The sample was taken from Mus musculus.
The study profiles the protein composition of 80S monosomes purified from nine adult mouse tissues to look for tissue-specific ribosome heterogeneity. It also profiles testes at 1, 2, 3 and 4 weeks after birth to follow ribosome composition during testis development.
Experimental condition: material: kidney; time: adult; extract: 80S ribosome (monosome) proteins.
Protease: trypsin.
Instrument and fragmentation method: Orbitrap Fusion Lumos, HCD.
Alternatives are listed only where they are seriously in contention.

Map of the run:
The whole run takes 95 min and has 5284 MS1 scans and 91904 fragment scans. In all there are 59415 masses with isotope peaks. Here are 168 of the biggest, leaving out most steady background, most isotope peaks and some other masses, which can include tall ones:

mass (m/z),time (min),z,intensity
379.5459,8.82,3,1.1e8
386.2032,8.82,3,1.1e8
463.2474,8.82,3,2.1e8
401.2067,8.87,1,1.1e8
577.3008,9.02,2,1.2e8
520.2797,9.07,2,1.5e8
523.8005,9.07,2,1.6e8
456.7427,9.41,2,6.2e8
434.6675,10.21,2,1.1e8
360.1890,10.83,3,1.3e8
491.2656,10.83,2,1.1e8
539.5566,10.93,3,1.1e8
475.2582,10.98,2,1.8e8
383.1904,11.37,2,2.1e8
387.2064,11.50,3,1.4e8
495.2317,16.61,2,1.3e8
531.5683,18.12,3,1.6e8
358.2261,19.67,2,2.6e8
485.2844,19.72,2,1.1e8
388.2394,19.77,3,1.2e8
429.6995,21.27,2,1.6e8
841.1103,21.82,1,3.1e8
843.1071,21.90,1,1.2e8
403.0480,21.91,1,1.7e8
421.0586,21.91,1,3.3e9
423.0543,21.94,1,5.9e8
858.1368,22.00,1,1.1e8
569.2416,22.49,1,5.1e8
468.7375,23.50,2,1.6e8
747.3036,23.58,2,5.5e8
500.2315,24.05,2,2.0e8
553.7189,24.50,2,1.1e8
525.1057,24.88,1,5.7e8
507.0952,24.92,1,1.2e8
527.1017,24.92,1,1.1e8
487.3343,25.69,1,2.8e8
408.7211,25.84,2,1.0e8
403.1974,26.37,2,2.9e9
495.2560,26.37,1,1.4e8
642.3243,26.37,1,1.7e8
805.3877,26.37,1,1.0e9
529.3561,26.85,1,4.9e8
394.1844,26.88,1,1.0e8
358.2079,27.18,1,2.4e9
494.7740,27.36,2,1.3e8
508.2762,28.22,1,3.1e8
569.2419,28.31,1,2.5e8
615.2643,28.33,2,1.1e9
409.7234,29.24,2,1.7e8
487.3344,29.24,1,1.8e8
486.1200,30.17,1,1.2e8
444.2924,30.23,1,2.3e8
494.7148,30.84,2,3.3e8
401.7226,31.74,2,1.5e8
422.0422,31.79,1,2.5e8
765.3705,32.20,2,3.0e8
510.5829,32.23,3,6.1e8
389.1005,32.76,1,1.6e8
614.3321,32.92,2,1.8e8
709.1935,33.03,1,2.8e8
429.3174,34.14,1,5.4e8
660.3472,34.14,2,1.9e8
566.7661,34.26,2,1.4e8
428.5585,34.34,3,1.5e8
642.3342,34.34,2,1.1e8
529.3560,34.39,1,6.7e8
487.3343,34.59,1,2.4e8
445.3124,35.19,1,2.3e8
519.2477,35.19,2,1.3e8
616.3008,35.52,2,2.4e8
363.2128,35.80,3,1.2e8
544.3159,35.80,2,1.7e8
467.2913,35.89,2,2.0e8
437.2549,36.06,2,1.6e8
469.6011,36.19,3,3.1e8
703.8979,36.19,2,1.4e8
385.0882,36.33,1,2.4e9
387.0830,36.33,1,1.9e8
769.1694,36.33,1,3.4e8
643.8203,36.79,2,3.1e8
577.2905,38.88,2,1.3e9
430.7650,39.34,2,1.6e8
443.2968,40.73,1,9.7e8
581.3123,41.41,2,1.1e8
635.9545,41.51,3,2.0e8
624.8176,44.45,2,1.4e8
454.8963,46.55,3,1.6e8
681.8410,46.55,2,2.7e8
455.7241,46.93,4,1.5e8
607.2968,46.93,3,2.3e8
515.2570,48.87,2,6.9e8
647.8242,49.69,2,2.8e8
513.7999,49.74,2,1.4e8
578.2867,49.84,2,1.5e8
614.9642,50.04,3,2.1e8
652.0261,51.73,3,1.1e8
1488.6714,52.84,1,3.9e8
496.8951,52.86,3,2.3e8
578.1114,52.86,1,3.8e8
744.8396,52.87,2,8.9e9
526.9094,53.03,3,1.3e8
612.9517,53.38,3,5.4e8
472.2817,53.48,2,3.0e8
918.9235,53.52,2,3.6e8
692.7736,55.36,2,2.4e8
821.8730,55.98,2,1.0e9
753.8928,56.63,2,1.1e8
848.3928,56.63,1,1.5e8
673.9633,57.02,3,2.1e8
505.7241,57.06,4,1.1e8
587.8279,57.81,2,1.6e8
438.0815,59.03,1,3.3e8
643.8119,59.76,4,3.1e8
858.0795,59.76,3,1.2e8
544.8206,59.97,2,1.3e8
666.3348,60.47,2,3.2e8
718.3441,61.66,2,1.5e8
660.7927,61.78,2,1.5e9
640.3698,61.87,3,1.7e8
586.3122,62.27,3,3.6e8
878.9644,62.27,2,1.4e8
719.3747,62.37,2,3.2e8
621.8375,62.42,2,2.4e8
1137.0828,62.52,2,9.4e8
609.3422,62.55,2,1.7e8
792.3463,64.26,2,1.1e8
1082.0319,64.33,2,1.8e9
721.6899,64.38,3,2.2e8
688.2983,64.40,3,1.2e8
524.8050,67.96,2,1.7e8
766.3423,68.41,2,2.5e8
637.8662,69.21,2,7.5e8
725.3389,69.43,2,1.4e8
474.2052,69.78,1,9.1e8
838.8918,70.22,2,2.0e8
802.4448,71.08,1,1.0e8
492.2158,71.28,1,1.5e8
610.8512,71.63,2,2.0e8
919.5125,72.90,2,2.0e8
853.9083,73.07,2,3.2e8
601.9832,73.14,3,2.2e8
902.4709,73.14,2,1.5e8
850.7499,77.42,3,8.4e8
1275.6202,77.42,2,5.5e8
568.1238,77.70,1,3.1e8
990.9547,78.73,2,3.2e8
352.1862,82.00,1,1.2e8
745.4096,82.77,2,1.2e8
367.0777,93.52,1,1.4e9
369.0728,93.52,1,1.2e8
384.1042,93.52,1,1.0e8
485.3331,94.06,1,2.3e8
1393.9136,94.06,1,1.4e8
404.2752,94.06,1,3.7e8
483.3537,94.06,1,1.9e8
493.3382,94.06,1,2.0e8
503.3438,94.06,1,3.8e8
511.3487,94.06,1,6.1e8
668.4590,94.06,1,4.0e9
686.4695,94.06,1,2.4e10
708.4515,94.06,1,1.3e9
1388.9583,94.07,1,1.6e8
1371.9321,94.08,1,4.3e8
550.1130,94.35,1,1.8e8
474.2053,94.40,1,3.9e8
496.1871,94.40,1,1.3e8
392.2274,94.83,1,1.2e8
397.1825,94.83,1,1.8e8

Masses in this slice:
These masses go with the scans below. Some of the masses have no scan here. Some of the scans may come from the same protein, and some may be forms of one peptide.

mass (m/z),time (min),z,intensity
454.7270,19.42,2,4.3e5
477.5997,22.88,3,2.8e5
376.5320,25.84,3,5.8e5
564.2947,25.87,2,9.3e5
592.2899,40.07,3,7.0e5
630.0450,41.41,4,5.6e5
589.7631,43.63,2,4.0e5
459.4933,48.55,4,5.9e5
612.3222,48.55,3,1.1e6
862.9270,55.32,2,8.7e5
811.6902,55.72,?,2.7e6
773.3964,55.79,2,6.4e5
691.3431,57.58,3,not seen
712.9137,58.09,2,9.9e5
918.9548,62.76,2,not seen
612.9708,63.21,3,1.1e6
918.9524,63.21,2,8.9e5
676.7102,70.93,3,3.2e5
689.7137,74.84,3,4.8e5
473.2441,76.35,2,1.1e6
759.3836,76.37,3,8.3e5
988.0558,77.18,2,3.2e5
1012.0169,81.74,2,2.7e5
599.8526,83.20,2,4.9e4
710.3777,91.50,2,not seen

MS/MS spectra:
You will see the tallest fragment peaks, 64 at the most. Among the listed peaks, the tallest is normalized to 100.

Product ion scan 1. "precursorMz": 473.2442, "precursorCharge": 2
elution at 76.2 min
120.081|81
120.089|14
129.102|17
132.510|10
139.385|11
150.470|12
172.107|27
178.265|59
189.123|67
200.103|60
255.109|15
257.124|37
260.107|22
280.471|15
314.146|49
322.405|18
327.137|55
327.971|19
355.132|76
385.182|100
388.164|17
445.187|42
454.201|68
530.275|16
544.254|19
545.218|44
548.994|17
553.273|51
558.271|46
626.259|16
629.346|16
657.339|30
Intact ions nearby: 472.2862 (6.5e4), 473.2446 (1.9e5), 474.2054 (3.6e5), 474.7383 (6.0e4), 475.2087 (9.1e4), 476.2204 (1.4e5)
Possible sequences:
  [+43.0058]-GVGGAC[+57.0215]VLVA - 90%
Source protein: Large ribosomal subunit protein uL15 (Rpl27a, P14115)
Fragment matches: 385.182 -> b5 | 189.123 -> y2 | 200.103 -> b2 | 314.146 -> b4 | 545.218 -> b6 | 257.124 -> b3 | 172.107 -> a2 | 388.164 -> int GAC[+57.0215]V

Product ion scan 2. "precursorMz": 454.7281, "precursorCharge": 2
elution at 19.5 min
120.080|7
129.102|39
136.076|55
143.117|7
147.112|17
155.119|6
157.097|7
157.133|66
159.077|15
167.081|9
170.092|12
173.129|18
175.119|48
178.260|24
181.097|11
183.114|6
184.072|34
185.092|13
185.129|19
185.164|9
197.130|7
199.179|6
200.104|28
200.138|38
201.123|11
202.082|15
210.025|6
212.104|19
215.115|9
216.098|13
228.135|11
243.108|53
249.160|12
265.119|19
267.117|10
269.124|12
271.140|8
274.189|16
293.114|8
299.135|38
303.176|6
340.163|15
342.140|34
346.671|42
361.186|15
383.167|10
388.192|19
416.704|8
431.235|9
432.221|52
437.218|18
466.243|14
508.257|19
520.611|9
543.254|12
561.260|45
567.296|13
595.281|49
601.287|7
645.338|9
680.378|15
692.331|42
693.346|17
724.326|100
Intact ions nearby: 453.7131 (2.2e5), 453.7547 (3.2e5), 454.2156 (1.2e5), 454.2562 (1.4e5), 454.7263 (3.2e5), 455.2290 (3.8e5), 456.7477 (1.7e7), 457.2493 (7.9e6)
Possible sequences:
  ALYEAGER - 85%
  anything else - 15%
Source protein: Annexin A1 (Anxa1, P10107)
Fragment matches: 724.326 -> y6 | 157.133 -> a2 | 136.076 -> imm Y | 432.221 -> y4 | 175.119 -> y1 | 561.260 -> y5 | 185.129 -> b2 | 361.186 -> y3 | 543.254 -> y5-18

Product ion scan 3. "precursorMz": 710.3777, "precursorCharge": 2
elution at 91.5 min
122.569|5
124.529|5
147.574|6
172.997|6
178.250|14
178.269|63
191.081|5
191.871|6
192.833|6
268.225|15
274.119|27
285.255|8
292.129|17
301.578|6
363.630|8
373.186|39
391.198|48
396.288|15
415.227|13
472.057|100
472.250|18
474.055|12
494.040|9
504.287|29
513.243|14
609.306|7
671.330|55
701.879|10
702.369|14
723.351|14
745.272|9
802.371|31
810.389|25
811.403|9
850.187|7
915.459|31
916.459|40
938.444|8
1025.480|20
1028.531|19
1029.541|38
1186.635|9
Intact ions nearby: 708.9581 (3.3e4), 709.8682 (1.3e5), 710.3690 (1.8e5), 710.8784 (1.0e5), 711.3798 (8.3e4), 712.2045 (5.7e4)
Possible sequences: not identified

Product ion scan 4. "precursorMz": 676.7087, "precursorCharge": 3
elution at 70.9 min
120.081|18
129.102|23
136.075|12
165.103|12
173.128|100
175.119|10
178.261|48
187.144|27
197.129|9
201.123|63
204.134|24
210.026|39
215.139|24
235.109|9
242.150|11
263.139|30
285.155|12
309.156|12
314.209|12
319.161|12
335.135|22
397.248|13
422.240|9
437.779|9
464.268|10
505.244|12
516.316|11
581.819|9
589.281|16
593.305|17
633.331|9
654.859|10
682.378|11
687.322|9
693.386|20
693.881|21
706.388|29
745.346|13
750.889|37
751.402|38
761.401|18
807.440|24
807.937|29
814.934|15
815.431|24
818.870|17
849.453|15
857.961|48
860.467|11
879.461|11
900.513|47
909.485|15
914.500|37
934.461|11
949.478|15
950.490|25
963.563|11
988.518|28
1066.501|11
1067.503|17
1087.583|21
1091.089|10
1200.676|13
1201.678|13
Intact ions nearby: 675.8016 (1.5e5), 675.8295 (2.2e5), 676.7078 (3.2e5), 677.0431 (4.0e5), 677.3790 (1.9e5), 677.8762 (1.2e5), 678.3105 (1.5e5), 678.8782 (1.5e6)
Possible sequences:
  SIITLDGGALVQVQKWDGK - 99%
Source protein: Fatty acid-binding protein, adipocyte (Fabp4, P04117)
Fragment matches: 173.128 -> a2 | 201.123 -> b2 | 857.961 -> y16^2 | 750.889 -> y14^2 | 914.500 -> y17^2 | 807.937 -> y15^2 M+1 | 988.518 -> y8 | 187.144 -> int IT-28 | 204.134 -> y2 | 807.440 -> y15^2 | 215.139 -> int IT | 129.102 -> y1-18 | 1087.583 -> y9 | 693.386 -> y13^2 | 761.401 -> y6 | 849.453 -> y16-17^2 | 1201.678 -> y10 M+1 | 1200.676 -> y10 | 397.248 -> b4-18 | 314.209 -> b3 | 319.161 -> y3 | 505.244 -> y4 | 242.150 -> int GAL | 860.467 -> y7 | 682.378 -> b7-18 | 633.331 -> y5 | 197.129 -> int IT-18

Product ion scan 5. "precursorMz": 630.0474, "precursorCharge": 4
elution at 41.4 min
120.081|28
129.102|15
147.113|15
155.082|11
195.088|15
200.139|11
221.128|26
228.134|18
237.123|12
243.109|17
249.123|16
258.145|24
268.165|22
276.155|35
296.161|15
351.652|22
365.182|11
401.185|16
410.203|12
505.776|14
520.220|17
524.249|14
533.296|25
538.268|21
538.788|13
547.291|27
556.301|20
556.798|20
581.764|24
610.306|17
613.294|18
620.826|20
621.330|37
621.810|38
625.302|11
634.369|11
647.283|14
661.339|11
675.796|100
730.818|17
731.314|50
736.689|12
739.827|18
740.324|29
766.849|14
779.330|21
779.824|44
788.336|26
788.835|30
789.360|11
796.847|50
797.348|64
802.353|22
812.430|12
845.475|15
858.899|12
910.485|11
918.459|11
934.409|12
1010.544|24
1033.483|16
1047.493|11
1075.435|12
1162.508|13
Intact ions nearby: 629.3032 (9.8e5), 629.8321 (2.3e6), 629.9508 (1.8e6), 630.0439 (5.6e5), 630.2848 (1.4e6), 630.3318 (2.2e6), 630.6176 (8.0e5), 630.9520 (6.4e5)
Possible sequences:
  GHDPSAHVLAC[+57.0215]FGGAGGQHAC[+57.0215]AIAR - 90%
Source protein: 5-oxoprolinase (Oplah, Q8K010)
Fragment matches: 120.081 -> imm F | 351.652 -> b7^2 | 802.353 -> y16^2 | 613.294 -> y13^2 | 401.185 -> b8^2 | 195.088 -> b2 | 766.849 -> y15^2 | 858.899 -> y17^2 | 736.689 -> y22^3 | 1047.493 -> y21-17^2 | 661.339 -> y6

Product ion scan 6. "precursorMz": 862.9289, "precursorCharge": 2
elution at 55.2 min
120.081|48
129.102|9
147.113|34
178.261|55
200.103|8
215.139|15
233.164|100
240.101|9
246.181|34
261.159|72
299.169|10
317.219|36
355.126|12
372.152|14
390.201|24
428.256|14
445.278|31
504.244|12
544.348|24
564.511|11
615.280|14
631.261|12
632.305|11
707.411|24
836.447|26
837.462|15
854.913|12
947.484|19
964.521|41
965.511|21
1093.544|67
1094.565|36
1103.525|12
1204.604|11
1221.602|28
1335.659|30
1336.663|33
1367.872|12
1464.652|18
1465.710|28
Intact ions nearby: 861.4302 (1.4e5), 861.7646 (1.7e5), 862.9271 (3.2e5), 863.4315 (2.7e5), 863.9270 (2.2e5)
Possible sequences:
  FLENQEQEYVQAVK - 99%
Source protein: Annexin A1 (Anxa1, P10107)
Fragment matches: 233.164 -> a2 | 261.159 -> b2 | 1093.544 -> y9 | 120.081 -> imm F | 964.521 -> y8 | 317.219 -> y3 | 147.113 -> y1 | 246.181 -> y2 | 1336.663 -> y11 M+1 | 445.278 -> y4 | 1335.659 -> y11 | 1221.602 -> y10 | 836.447 -> y7 | 390.201 -> b3 | 707.411 -> y6 | 544.348 -> y5 | 947.484 -> y8-17 | 615.280 -> b5-17 | 372.152 -> int ENQ | 428.256 -> y4-17 | 504.244 -> b4 | 632.305 -> b5 | 1204.604 -> y10-17 | 299.169 -> int VQA | 129.102 -> y1-18 | 200.103 -> int QA

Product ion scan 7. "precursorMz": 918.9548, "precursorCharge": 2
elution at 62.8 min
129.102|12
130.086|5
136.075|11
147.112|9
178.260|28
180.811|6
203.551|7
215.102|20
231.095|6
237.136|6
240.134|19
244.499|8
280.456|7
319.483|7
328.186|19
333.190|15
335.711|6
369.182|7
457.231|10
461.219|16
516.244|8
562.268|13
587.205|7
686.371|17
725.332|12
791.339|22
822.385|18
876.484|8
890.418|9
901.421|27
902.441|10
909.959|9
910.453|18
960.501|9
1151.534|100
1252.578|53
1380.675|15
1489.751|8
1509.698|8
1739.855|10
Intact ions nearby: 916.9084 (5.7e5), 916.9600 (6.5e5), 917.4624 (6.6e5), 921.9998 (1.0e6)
Possible sequences:
  DVIEKTPALC[+57.0215]EVFC[+57.0215]R - 90%
Source protein: Glutathione hydrolase 1 proenzyme (Ggt1, Q60928)
Fragment matches: 1151.534 -> y9 | 1252.578 -> y10 | 215.102 -> b2 | 328.186 -> b3 | 686.371 -> b6 | 1380.675 -> y11 | 457.231 -> b4

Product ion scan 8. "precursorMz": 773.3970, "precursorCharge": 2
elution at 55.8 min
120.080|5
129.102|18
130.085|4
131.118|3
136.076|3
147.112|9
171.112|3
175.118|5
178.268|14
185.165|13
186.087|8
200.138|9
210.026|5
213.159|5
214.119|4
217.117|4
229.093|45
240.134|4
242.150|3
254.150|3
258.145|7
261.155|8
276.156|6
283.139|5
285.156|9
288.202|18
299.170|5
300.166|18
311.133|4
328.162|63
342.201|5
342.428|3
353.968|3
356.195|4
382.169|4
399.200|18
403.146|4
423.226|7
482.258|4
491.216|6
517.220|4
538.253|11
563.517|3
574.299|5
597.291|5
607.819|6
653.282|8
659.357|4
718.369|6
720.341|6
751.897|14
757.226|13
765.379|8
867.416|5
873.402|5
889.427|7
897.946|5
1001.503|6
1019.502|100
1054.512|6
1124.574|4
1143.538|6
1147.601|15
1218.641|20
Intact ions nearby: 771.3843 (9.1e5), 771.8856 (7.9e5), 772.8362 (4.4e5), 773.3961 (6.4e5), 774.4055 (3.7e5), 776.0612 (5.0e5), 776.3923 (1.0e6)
Possible sequences:
  [+43.0058]-ANVAKPGLVDDFEK - 85%
  anything else - 15%
Source protein: ATP synthase peripheral stalk subunit d, mitochondrial (Atp5pd, Q9DCX2)
Fragment matches: 1019.502 -> y9 | 328.162 -> b3 | 229.093 -> b2 | 1218.641 -> y11 | 399.200 -> b4 | 300.166 -> a3 | 129.102 -> y1-18 | 1147.601 -> y10 | 185.165 -> int LV-28 | 538.253 -> y4 | 147.112 -> y1 | 200.138 -> int AK | 285.156 -> int NVA | 653.282 -> y5 | 423.226 -> y3 | 258.145 -> y2-18 | 276.156 -> y2 | 1001.503 -> y9-18 | 120.080 -> imm F | 574.299 -> y10^2 | 213.159 -> int LV | 597.291 -> int PGLVDD | 482.258 -> int PGLVD | 130.085 -> y1-17 | 659.357 -> y12^2 | 382.169 -> b4-17 | 214.119 -> int NV | 311.133 -> b3-17 | 171.112 -> int VA

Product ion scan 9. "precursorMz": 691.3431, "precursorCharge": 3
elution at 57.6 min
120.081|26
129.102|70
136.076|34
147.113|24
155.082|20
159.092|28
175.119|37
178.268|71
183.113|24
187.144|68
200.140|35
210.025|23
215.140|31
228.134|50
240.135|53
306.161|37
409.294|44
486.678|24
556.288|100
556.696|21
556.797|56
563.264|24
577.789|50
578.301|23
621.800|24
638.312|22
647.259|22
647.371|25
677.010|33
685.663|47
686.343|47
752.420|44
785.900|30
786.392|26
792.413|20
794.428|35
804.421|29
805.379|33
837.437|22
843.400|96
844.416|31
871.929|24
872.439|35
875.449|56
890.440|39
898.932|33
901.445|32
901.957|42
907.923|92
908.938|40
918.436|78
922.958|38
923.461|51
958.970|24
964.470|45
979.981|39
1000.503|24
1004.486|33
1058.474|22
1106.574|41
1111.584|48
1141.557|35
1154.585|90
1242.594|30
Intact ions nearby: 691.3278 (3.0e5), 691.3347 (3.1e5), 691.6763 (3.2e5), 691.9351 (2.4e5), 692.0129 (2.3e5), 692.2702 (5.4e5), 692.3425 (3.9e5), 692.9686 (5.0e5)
Possible sequences: none found

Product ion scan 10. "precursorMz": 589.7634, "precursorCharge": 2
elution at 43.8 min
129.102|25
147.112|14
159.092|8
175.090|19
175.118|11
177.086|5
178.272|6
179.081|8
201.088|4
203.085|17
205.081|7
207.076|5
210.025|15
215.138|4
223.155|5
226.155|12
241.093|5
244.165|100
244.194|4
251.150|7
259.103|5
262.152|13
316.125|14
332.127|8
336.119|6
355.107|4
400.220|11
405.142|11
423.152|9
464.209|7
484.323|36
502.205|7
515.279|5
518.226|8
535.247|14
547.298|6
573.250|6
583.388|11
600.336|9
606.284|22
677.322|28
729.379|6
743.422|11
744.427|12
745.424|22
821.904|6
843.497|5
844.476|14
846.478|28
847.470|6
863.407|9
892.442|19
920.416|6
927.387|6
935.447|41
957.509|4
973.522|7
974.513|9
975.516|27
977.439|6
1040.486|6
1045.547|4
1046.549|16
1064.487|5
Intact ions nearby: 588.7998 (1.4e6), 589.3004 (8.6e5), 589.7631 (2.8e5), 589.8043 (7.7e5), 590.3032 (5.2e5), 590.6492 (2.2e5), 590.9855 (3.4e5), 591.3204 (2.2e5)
Possible sequences:
  [+43.0058]-ASGGWAAASDSR - 90%
Source protein: Glutathione hydrolase 1 proenzyme (Ggt1, Q60928)
Fragment matches: 677.322 -> y7 | 606.284 -> y6 | 535.247 -> y5 | 316.125 -> b4 | 262.152 -> y2 | 175.118 -> y1 | 863.407 -> y8 | 518.226 -> y5-17 | 159.092 -> imm W | 464.209 -> y4 | 502.205 -> b5 | 977.439 -> y10 | 573.250 -> b6 | 920.416 -> y9 | 241.093 -> b3-18 | 1064.487 -> y11 | 259.103 -> b3

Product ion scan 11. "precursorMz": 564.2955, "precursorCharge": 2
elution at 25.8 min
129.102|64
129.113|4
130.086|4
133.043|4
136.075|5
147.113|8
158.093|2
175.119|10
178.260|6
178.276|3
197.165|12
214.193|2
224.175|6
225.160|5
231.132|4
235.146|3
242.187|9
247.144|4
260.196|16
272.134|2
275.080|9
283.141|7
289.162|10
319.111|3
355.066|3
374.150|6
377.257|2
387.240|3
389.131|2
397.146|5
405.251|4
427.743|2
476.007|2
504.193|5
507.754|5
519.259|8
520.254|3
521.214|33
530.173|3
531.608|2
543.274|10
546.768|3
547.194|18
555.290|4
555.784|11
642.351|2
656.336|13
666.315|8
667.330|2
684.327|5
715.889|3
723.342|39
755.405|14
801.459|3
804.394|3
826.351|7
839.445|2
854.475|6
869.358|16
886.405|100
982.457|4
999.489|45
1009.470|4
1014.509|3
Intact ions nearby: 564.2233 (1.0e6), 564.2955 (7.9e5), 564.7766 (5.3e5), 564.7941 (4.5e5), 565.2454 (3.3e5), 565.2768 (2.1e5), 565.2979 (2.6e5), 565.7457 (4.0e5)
Possible sequences:
  KLYGFTENR - 99%
Source protein: Large ribosomal subunit protein mL44 (Mrpl44, Q9CY73)
Fragment matches: 886.405 -> y7 | 999.489 -> y8 | 723.342 -> y6 | 555.784 -> prec-17^2 | 289.162 -> y2 | 175.119 -> y1 | 242.187 -> b2 | 666.315 -> y5 | 224.175 -> b2-18 | 136.075 -> imm Y | 225.160 -> b2-17 | 405.251 -> b3 | 555.290 -> prec-18^2 | 129.113 -> imm R | 982.457 -> y8-17 | 387.240 -> b3-18 | 377.257 -> a3 | 272.134 -> y2-17 | 214.193 -> a2 | 158.093 -> y1-17

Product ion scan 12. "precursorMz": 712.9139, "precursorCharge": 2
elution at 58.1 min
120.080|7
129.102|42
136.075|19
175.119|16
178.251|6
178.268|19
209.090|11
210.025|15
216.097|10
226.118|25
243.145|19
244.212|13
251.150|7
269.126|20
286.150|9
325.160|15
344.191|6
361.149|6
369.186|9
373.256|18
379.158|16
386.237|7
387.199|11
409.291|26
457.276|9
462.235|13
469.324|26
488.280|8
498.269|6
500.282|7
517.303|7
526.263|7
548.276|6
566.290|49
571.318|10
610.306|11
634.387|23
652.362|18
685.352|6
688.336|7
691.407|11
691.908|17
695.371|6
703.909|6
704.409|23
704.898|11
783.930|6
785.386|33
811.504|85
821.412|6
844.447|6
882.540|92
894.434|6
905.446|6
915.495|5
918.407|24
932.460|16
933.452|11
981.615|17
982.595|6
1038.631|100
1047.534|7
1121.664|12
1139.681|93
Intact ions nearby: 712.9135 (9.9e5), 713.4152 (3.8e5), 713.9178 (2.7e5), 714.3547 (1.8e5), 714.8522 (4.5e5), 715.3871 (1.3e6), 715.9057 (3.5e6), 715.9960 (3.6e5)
Possible sequences:
  [+43.0058]-NKTGVAPIIDVVR - 55%
  NK[+43.0058]TGVAPIIDVVR - 30%
  anything else - 15%
Same sequence; the site is what is uncertain.
Source protein: Large ribosomal subunit protein uL15 (Rpl27a, P14115)
Fragment matches (top candidate): 1038.631 -> y10 | 1139.681 -> y11 | 882.540 -> y8 | 811.504 -> y7 | 704.409 -> prec-17^2 | 634.387 -> y12^2 | 269.126 -> b2-17 | 373.256 -> y3 | 981.615 -> y9 | 175.119 -> y1 | 1121.664 -> y11-18 | 387.199 -> b3 | 369.186 -> b3-18 | 286.150 -> b2 | 488.280 -> y4 | 526.263 -> b5-17 | 386.237 -> int KTGV | 703.909 -> prec-18^2

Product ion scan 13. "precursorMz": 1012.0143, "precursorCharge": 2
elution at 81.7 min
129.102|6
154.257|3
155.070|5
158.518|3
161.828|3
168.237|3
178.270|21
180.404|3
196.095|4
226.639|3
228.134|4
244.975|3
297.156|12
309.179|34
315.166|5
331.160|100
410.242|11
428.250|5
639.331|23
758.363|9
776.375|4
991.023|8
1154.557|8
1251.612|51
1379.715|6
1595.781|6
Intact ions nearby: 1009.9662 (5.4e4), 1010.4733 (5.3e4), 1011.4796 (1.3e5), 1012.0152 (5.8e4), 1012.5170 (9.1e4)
Possible sequences:
  [+43.0058]-LASLSEKPPAIDWAYYR - 40%
  anything else - 60%
Source protein: ATP synthase peripheral stalk subunit d, mitochondrial (Atp5pd, Q9DCX2), if the peptide is right
Fragment matches: 1251.612 -> y10 | 297.156 -> b3-18 | 410.242 -> b4-18 | 758.363 -> y5 | 1154.557 -> y9 | 1379.715 -> y11 | 129.102 -> a1 | 1595.781 -> y13 | 428.250 -> b4 | 315.166 -> b3 | 228.134 -> b2

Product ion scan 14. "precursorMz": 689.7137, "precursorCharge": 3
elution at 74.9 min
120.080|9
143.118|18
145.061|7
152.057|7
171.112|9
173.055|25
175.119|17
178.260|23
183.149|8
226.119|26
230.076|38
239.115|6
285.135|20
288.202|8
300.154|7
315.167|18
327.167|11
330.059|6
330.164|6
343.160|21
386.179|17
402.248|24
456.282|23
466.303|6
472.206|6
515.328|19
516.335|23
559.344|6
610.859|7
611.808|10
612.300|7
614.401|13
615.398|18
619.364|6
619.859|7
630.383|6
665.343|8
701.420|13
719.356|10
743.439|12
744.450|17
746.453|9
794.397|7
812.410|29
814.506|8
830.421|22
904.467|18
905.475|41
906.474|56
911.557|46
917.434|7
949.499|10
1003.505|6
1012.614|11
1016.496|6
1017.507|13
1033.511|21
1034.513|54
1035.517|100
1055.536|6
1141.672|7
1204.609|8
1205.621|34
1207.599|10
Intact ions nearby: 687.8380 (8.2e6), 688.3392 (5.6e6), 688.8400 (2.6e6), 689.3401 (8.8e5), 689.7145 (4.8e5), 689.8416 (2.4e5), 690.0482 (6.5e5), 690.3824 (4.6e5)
Possible sequences:
  FHTPISFPQTPLAALAVEK - 99%
Source protein: Novel Thioesterase superfamily domain and Saposin A-type domain containing protein (0610012H03Rik) (Them7, Q9DCP4)
Fragment matches: 911.557 -> y9 | 812.410 -> b7-18 | 456.282 -> y9^2 | 830.421 -> b7 | 285.135 -> b2 | 386.179 -> b3 | 701.420 -> y7 | 1012.614 -> y10 | 327.167 -> int PQT | 120.080 -> imm F | 665.343 -> b6-18 | 814.506 -> y8 | 300.154 -> int AVE | 619.364 -> y12^2 | 466.303 -> int PLAAL | 1055.536 -> b9 | 630.383 -> y6 | 559.344 -> y5

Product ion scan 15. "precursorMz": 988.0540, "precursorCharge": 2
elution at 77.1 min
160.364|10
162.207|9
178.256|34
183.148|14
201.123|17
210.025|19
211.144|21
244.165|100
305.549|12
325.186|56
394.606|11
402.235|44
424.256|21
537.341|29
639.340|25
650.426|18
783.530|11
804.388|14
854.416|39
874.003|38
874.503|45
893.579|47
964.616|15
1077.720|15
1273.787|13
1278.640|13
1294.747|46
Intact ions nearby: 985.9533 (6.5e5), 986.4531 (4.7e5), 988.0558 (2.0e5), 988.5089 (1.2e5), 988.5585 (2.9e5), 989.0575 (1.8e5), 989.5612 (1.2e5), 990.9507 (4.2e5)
Possible sequences:
  DIPLNQGC[+57.0215]LAPVQVIIPK - 90%
Source protein: 5-oxoprolinase (Oplah, Q8K010)
Fragment matches: 244.165 -> y2 | 325.186 -> int PLN | 893.579 -> y8 | 1294.747 -> y12 | 874.503 -> y16^2 M+1 | 874.003 -> y16^2 | 537.341 -> int PVQVI | 424.256 -> int PVQV | 650.426 -> int PVQVII | 201.123 -> a2 | 1077.720 -> y10 | 964.616 -> y9 | 1278.640 -> b12

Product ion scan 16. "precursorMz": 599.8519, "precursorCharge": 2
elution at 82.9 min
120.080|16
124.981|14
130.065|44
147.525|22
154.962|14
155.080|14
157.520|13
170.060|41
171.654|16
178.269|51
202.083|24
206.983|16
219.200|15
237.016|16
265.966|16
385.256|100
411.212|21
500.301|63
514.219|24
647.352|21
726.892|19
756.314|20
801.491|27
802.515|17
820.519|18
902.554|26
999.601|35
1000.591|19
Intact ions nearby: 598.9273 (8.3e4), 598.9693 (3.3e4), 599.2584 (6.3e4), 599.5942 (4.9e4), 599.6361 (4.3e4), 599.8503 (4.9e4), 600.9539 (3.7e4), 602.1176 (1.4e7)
Possible sequences: unknown

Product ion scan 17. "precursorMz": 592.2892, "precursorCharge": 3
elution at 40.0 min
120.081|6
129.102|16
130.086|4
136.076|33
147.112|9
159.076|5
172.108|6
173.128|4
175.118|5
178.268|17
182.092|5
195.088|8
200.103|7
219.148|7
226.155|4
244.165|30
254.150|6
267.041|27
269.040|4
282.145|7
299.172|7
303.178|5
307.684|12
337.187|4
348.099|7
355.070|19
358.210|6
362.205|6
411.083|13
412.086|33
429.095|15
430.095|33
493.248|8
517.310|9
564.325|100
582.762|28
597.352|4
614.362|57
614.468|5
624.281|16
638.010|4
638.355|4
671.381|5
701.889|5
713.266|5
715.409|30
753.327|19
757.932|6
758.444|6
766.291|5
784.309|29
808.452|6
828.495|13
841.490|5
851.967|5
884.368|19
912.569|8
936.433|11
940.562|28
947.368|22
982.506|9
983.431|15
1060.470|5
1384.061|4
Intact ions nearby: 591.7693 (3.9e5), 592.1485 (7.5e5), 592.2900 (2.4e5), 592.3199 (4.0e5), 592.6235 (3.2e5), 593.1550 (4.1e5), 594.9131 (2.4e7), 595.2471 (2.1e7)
Possible sequences:
  GHTAC[+57.0215]ADAYLTPTIQR - 99%
Source protein: 5-oxoprolinase (Oplah, Q8K010)
Fragment matches: 614.362 -> y5 | 136.076 -> imm Y | 715.409 -> y6 | 784.309 -> b8 | 947.368 -> b9 | 828.495 -> y7 | 307.684 -> y5^2 | 517.310 -> y4 | 195.088 -> b2 | 299.172 -> y5-17^2 | 358.210 -> y6^2 | 175.118 -> y1 | 766.291 -> b8-18 | 713.266 -> b7 | 303.178 -> y2

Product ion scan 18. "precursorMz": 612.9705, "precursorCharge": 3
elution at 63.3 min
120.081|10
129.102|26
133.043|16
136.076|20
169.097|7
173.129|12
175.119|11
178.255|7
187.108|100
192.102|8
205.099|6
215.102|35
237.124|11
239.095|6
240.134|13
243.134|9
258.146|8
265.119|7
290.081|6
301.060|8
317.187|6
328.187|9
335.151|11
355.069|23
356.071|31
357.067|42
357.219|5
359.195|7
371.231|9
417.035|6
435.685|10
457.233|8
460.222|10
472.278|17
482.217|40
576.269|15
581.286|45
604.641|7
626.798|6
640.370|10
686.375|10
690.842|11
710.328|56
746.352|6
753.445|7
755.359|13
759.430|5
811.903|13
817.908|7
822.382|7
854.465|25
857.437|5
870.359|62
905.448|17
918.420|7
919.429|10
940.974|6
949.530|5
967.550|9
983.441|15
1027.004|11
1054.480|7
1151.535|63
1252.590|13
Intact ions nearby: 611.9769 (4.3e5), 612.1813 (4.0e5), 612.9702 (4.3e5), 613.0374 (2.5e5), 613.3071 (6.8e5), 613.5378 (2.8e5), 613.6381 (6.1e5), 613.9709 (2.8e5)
Same neutral mass as scan 7, in a different charge state. The peaks in common include scan 7's b2, b3, b4, b6, y9 and y10.
Possible sequences:
  DVIEKTPALC[+57.0215]EVFC[+57.0215]R - 99%
Source protein: Glutathione hydrolase 1 proenzyme (Ggt1, Q60928)
Fragment matches: 187.108 -> a2 | 1151.535 -> y9 | 870.359 -> y6 | 710.328 -> y5 | 581.286 -> y4 | 482.217 -> y3 | 215.102 -> b2 | 854.465 -> b8 | 472.278 -> int IEKT | 133.043 -> imm C(cam) | 983.441 -> y7 | 576.269 -> y9^2 | 811.903 -> y13^2 | 1252.590 -> y10 | 240.134 -> int EK-18 | 755.359 -> y12^2 | 175.119 -> y1 | 690.842 -> y11^2 | 335.151 -> y2 | 435.685 -> y6^2 | 120.081 -> imm F | 686.375 -> b6 | 243.134 -> int IE | 967.550 -> b9 | 371.231 -> int IEK | 328.187 -> b3 | 258.146 -> int EK | 457.233 -> b4 | 359.195 -> int EKT | 1054.480 -> y8 | 169.097 -> int PA | 626.798 -> y10^2 | 290.081 -> int C[+57.0215]E | 746.352 -> y12-18^2 | 949.530 -> b9-18

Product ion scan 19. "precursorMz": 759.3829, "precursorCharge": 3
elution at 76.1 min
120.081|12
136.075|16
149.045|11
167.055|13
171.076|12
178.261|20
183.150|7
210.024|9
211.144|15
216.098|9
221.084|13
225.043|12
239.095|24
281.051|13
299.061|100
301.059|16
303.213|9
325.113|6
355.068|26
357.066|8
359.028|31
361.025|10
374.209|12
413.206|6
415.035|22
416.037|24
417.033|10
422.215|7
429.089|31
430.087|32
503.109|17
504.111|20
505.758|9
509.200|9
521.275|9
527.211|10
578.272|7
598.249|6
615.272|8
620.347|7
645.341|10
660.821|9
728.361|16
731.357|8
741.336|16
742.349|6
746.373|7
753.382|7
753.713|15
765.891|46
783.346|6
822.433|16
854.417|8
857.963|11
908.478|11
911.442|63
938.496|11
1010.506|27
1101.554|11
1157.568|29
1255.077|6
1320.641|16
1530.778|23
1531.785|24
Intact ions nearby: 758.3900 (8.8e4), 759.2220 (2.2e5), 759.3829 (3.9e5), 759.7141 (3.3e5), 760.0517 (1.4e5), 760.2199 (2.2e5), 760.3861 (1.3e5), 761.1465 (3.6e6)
Possible sequences:
  QSGSTTALPLYFVGLYC[+57.0215]DRK - 99%
Source protein: Large ribosomal subunit protein mL44 (Mrpl44, Q9CY73)
Fragment matches: 911.442 -> y7 | 765.891 -> y12^2 | 1157.568 -> y9 | 1010.506 -> y8 | 1531.785 -> y12 M+1 | 1530.778 -> y12 | 1320.641 -> y10 | 822.433 -> y13^2 | 136.075 -> imm Y | 741.336 -> y5 | 728.361 -> b8-18 | 753.713 -> prec-17^3 | 120.081 -> imm F | 374.209 -> int PLY | 908.478 -> y15^2 | 938.496 -> b10-18 | 1101.554 -> b11-18 | 303.213 -> y2 | 505.758 -> y8^2 | 521.275 -> int PLYF | 216.098 -> b2 | 660.821 -> y10^2 | 615.272 -> b7-18 | 854.417 -> y6 | 578.272 -> y4 | 746.373 -> b8 | 753.382 -> prec-18^3 | 620.347 -> int PLYFV

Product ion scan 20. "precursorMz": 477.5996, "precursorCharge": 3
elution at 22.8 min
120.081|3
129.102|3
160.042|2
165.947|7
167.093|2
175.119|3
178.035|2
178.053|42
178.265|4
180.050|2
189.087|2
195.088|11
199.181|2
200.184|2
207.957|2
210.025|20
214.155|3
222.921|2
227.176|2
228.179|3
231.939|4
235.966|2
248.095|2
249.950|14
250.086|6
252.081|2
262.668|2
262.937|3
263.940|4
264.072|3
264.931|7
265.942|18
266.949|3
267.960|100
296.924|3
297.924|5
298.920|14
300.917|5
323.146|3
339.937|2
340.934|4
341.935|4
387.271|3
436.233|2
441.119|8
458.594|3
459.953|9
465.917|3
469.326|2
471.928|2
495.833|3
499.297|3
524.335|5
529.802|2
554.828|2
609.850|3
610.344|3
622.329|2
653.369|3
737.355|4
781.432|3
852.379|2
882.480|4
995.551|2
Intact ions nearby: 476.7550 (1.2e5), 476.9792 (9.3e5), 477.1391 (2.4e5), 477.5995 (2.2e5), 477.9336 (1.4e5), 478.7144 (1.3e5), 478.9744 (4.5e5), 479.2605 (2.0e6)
Possible sequences:
  GHQLLTQEHVLR - 90%
Source protein: Agrin (Agrn, A2ASQ1)
Fragment matches: 195.088 -> b2 | 524.335 -> y4 | 882.480 -> y7 | 175.119 -> y1 | 653.369 -> y5 | 610.344 -> y10-17^2 | 323.146 -> b3 | 387.271 -> y3 | 609.850 -> y10-18^2 | 781.432 -> y6 | 458.594 -> y11^3 | 262.668 -> y4^2 | 554.828 -> y9^2 | 167.093 -> a2 | 471.928 -> prec-17^3 | 436.233 -> b4

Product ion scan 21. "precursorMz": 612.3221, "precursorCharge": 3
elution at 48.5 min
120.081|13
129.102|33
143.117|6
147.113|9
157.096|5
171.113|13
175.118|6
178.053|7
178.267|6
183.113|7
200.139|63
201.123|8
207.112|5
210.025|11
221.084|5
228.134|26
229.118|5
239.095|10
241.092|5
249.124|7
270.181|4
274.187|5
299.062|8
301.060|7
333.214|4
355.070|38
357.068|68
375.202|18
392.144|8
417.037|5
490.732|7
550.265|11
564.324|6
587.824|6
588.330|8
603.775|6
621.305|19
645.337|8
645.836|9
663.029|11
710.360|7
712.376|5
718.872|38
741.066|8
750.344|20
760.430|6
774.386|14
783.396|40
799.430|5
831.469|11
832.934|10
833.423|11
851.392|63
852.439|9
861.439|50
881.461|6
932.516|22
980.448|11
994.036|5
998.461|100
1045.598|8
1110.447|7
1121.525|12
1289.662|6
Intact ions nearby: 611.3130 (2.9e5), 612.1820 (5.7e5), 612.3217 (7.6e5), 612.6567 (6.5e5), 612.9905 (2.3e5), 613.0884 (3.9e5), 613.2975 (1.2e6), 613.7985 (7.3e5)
Possible sequences:
  LGVEFDEITADDRKVK - 99%
Source protein: Fatty acid-binding protein, adipocyte (Fabp4, P04117)
Fragment matches: 861.439 -> y15^2 | 783.396 -> y13^2 | 718.872 -> y12^2 | 129.102 -> y1-18 | 932.516 -> y8 | 774.386 -> y13-18^2 | 171.113 -> b2 | 120.081 -> imm F | 831.469 -> y7 | 832.934 -> y14^2 | 852.439 -> y15-18^2 | 645.836 -> y11^2 M+1 | 147.113 -> y1 | 392.144 -> int EFD | 645.337 -> y11^2 | 588.330 -> y10^2 M+1 | 1045.598 -> y9 | 710.360 -> y12-17^2 | 587.824 -> y10^2 | 760.430 -> y6 | 1289.662 -> y11 | 143.117 -> a2 | 270.181 -> b3
Likely interfering peptide: NLFTEAGC[+57.0215]SVK, charge 2, m/z 613.29; its peaks: 228.134 -> b2 | 333.214 -> y3 | 375.202 -> b3 | 550.265 -> y5 | 621.305 -> y6 | 750.344 -> y7 | 851.392 -> y8 | 998.461 -> y9

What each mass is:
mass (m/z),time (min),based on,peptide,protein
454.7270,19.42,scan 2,ALYEAGER,Anxa1
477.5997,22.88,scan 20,GHQLLTQEHVLR,Agrn
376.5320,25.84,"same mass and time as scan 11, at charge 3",KLYGFTENR,Mrpl44
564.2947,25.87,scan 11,KLYGFTENR,Mrpl44
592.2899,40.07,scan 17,GHTAC[+57.0215]ADAYLTPTIQR,Oplah
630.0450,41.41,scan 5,GHDPSAHVLAC[+57.0215]FGGAGGQHAC[+57.0215]AIAR,Oplah
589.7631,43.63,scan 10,[+43.0058]-ASGGWAAASDSR,Ggt1
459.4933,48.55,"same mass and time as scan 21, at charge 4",LGVEFDEITADDRKVK,Fabp4
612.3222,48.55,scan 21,LGVEFDEITADDRKVK,Fabp4
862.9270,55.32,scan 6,FLENQEQEYVQAVK,Anxa1
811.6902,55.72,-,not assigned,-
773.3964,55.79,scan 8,[+43.0058]-ANVAKPGLVDDFEK,Atp5pd
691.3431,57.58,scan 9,not assigned,-
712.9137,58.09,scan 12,[+43.0058]-NKTGVAPIIDVVR (site uncertain),Rpl27a
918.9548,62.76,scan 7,DVIEKTPALC[+57.0215]EVFC[+57.0215]R,Ggt1
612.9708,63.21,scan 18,DVIEKTPALC[+57.0215]EVFC[+57.0215]R,Ggt1
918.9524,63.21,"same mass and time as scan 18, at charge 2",DVIEKTPALC[+57.0215]EVFC[+57.0215]R,Ggt1
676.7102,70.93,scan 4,SIITLDGGALVQVQKWDGK,Fabp4
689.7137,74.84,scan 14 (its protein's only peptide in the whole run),FHTPISFPQTPLAALAVEK,Them7 (rests on one peptide)
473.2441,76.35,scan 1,[+43.0058]-GVGGAC[+57.0215]VLVA,Rpl27a
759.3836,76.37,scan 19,QSGSTTALPLYFVGLYC[+57.0215]DRK,Mrpl44
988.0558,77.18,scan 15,DIPLNQGC[+57.0215]LAPVQVIIPK,Oplah
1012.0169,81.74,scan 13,[+43.0058]-LASLSEKPPAIDWAYYR (only a guess),"Atp5pd, if the peptide is right"
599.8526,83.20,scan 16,not assigned,-
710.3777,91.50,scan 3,not assigned,-

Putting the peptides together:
- Scans 1 and 12: 2 peptides of Large ribosomal subunit protein uL15 (Rpl27a, P14115). These scans cover residues 93-105 and 139-148 of its 148 residues.
- Scans 2 and 6: 2 peptides of Annexin A1 (Anxa1, P10107). These scans cover residues 13-26 and 205-212 of its 346 residues.
- Scans 4 and 21: 2 peptides of Fatty acid-binding protein, adipocyte (Fabp4, P04117). These scans cover residues 67-101 of its 132 residues.
- Scans 5, 15 and 17: 3 peptides of 5-oxoprolinase (Oplah, Q8K010). These scans cover residues 232-247, 477-501 and 1046-1063 of its 1288 residues.
- Scans 7, 10 and 18: 2 peptides of Glutathione hydrolase 1 proenzyme (Ggt1, Q60928). These scans cover residues 182-196 and 549-560 of its 568 residues.
- Scans 11 and 19: 2 peptides of Large ribosomal subunit protein mL44 (Mrpl44, Q9CY73). These scans cover residues 260-279 and 303-311 of its 333 residues.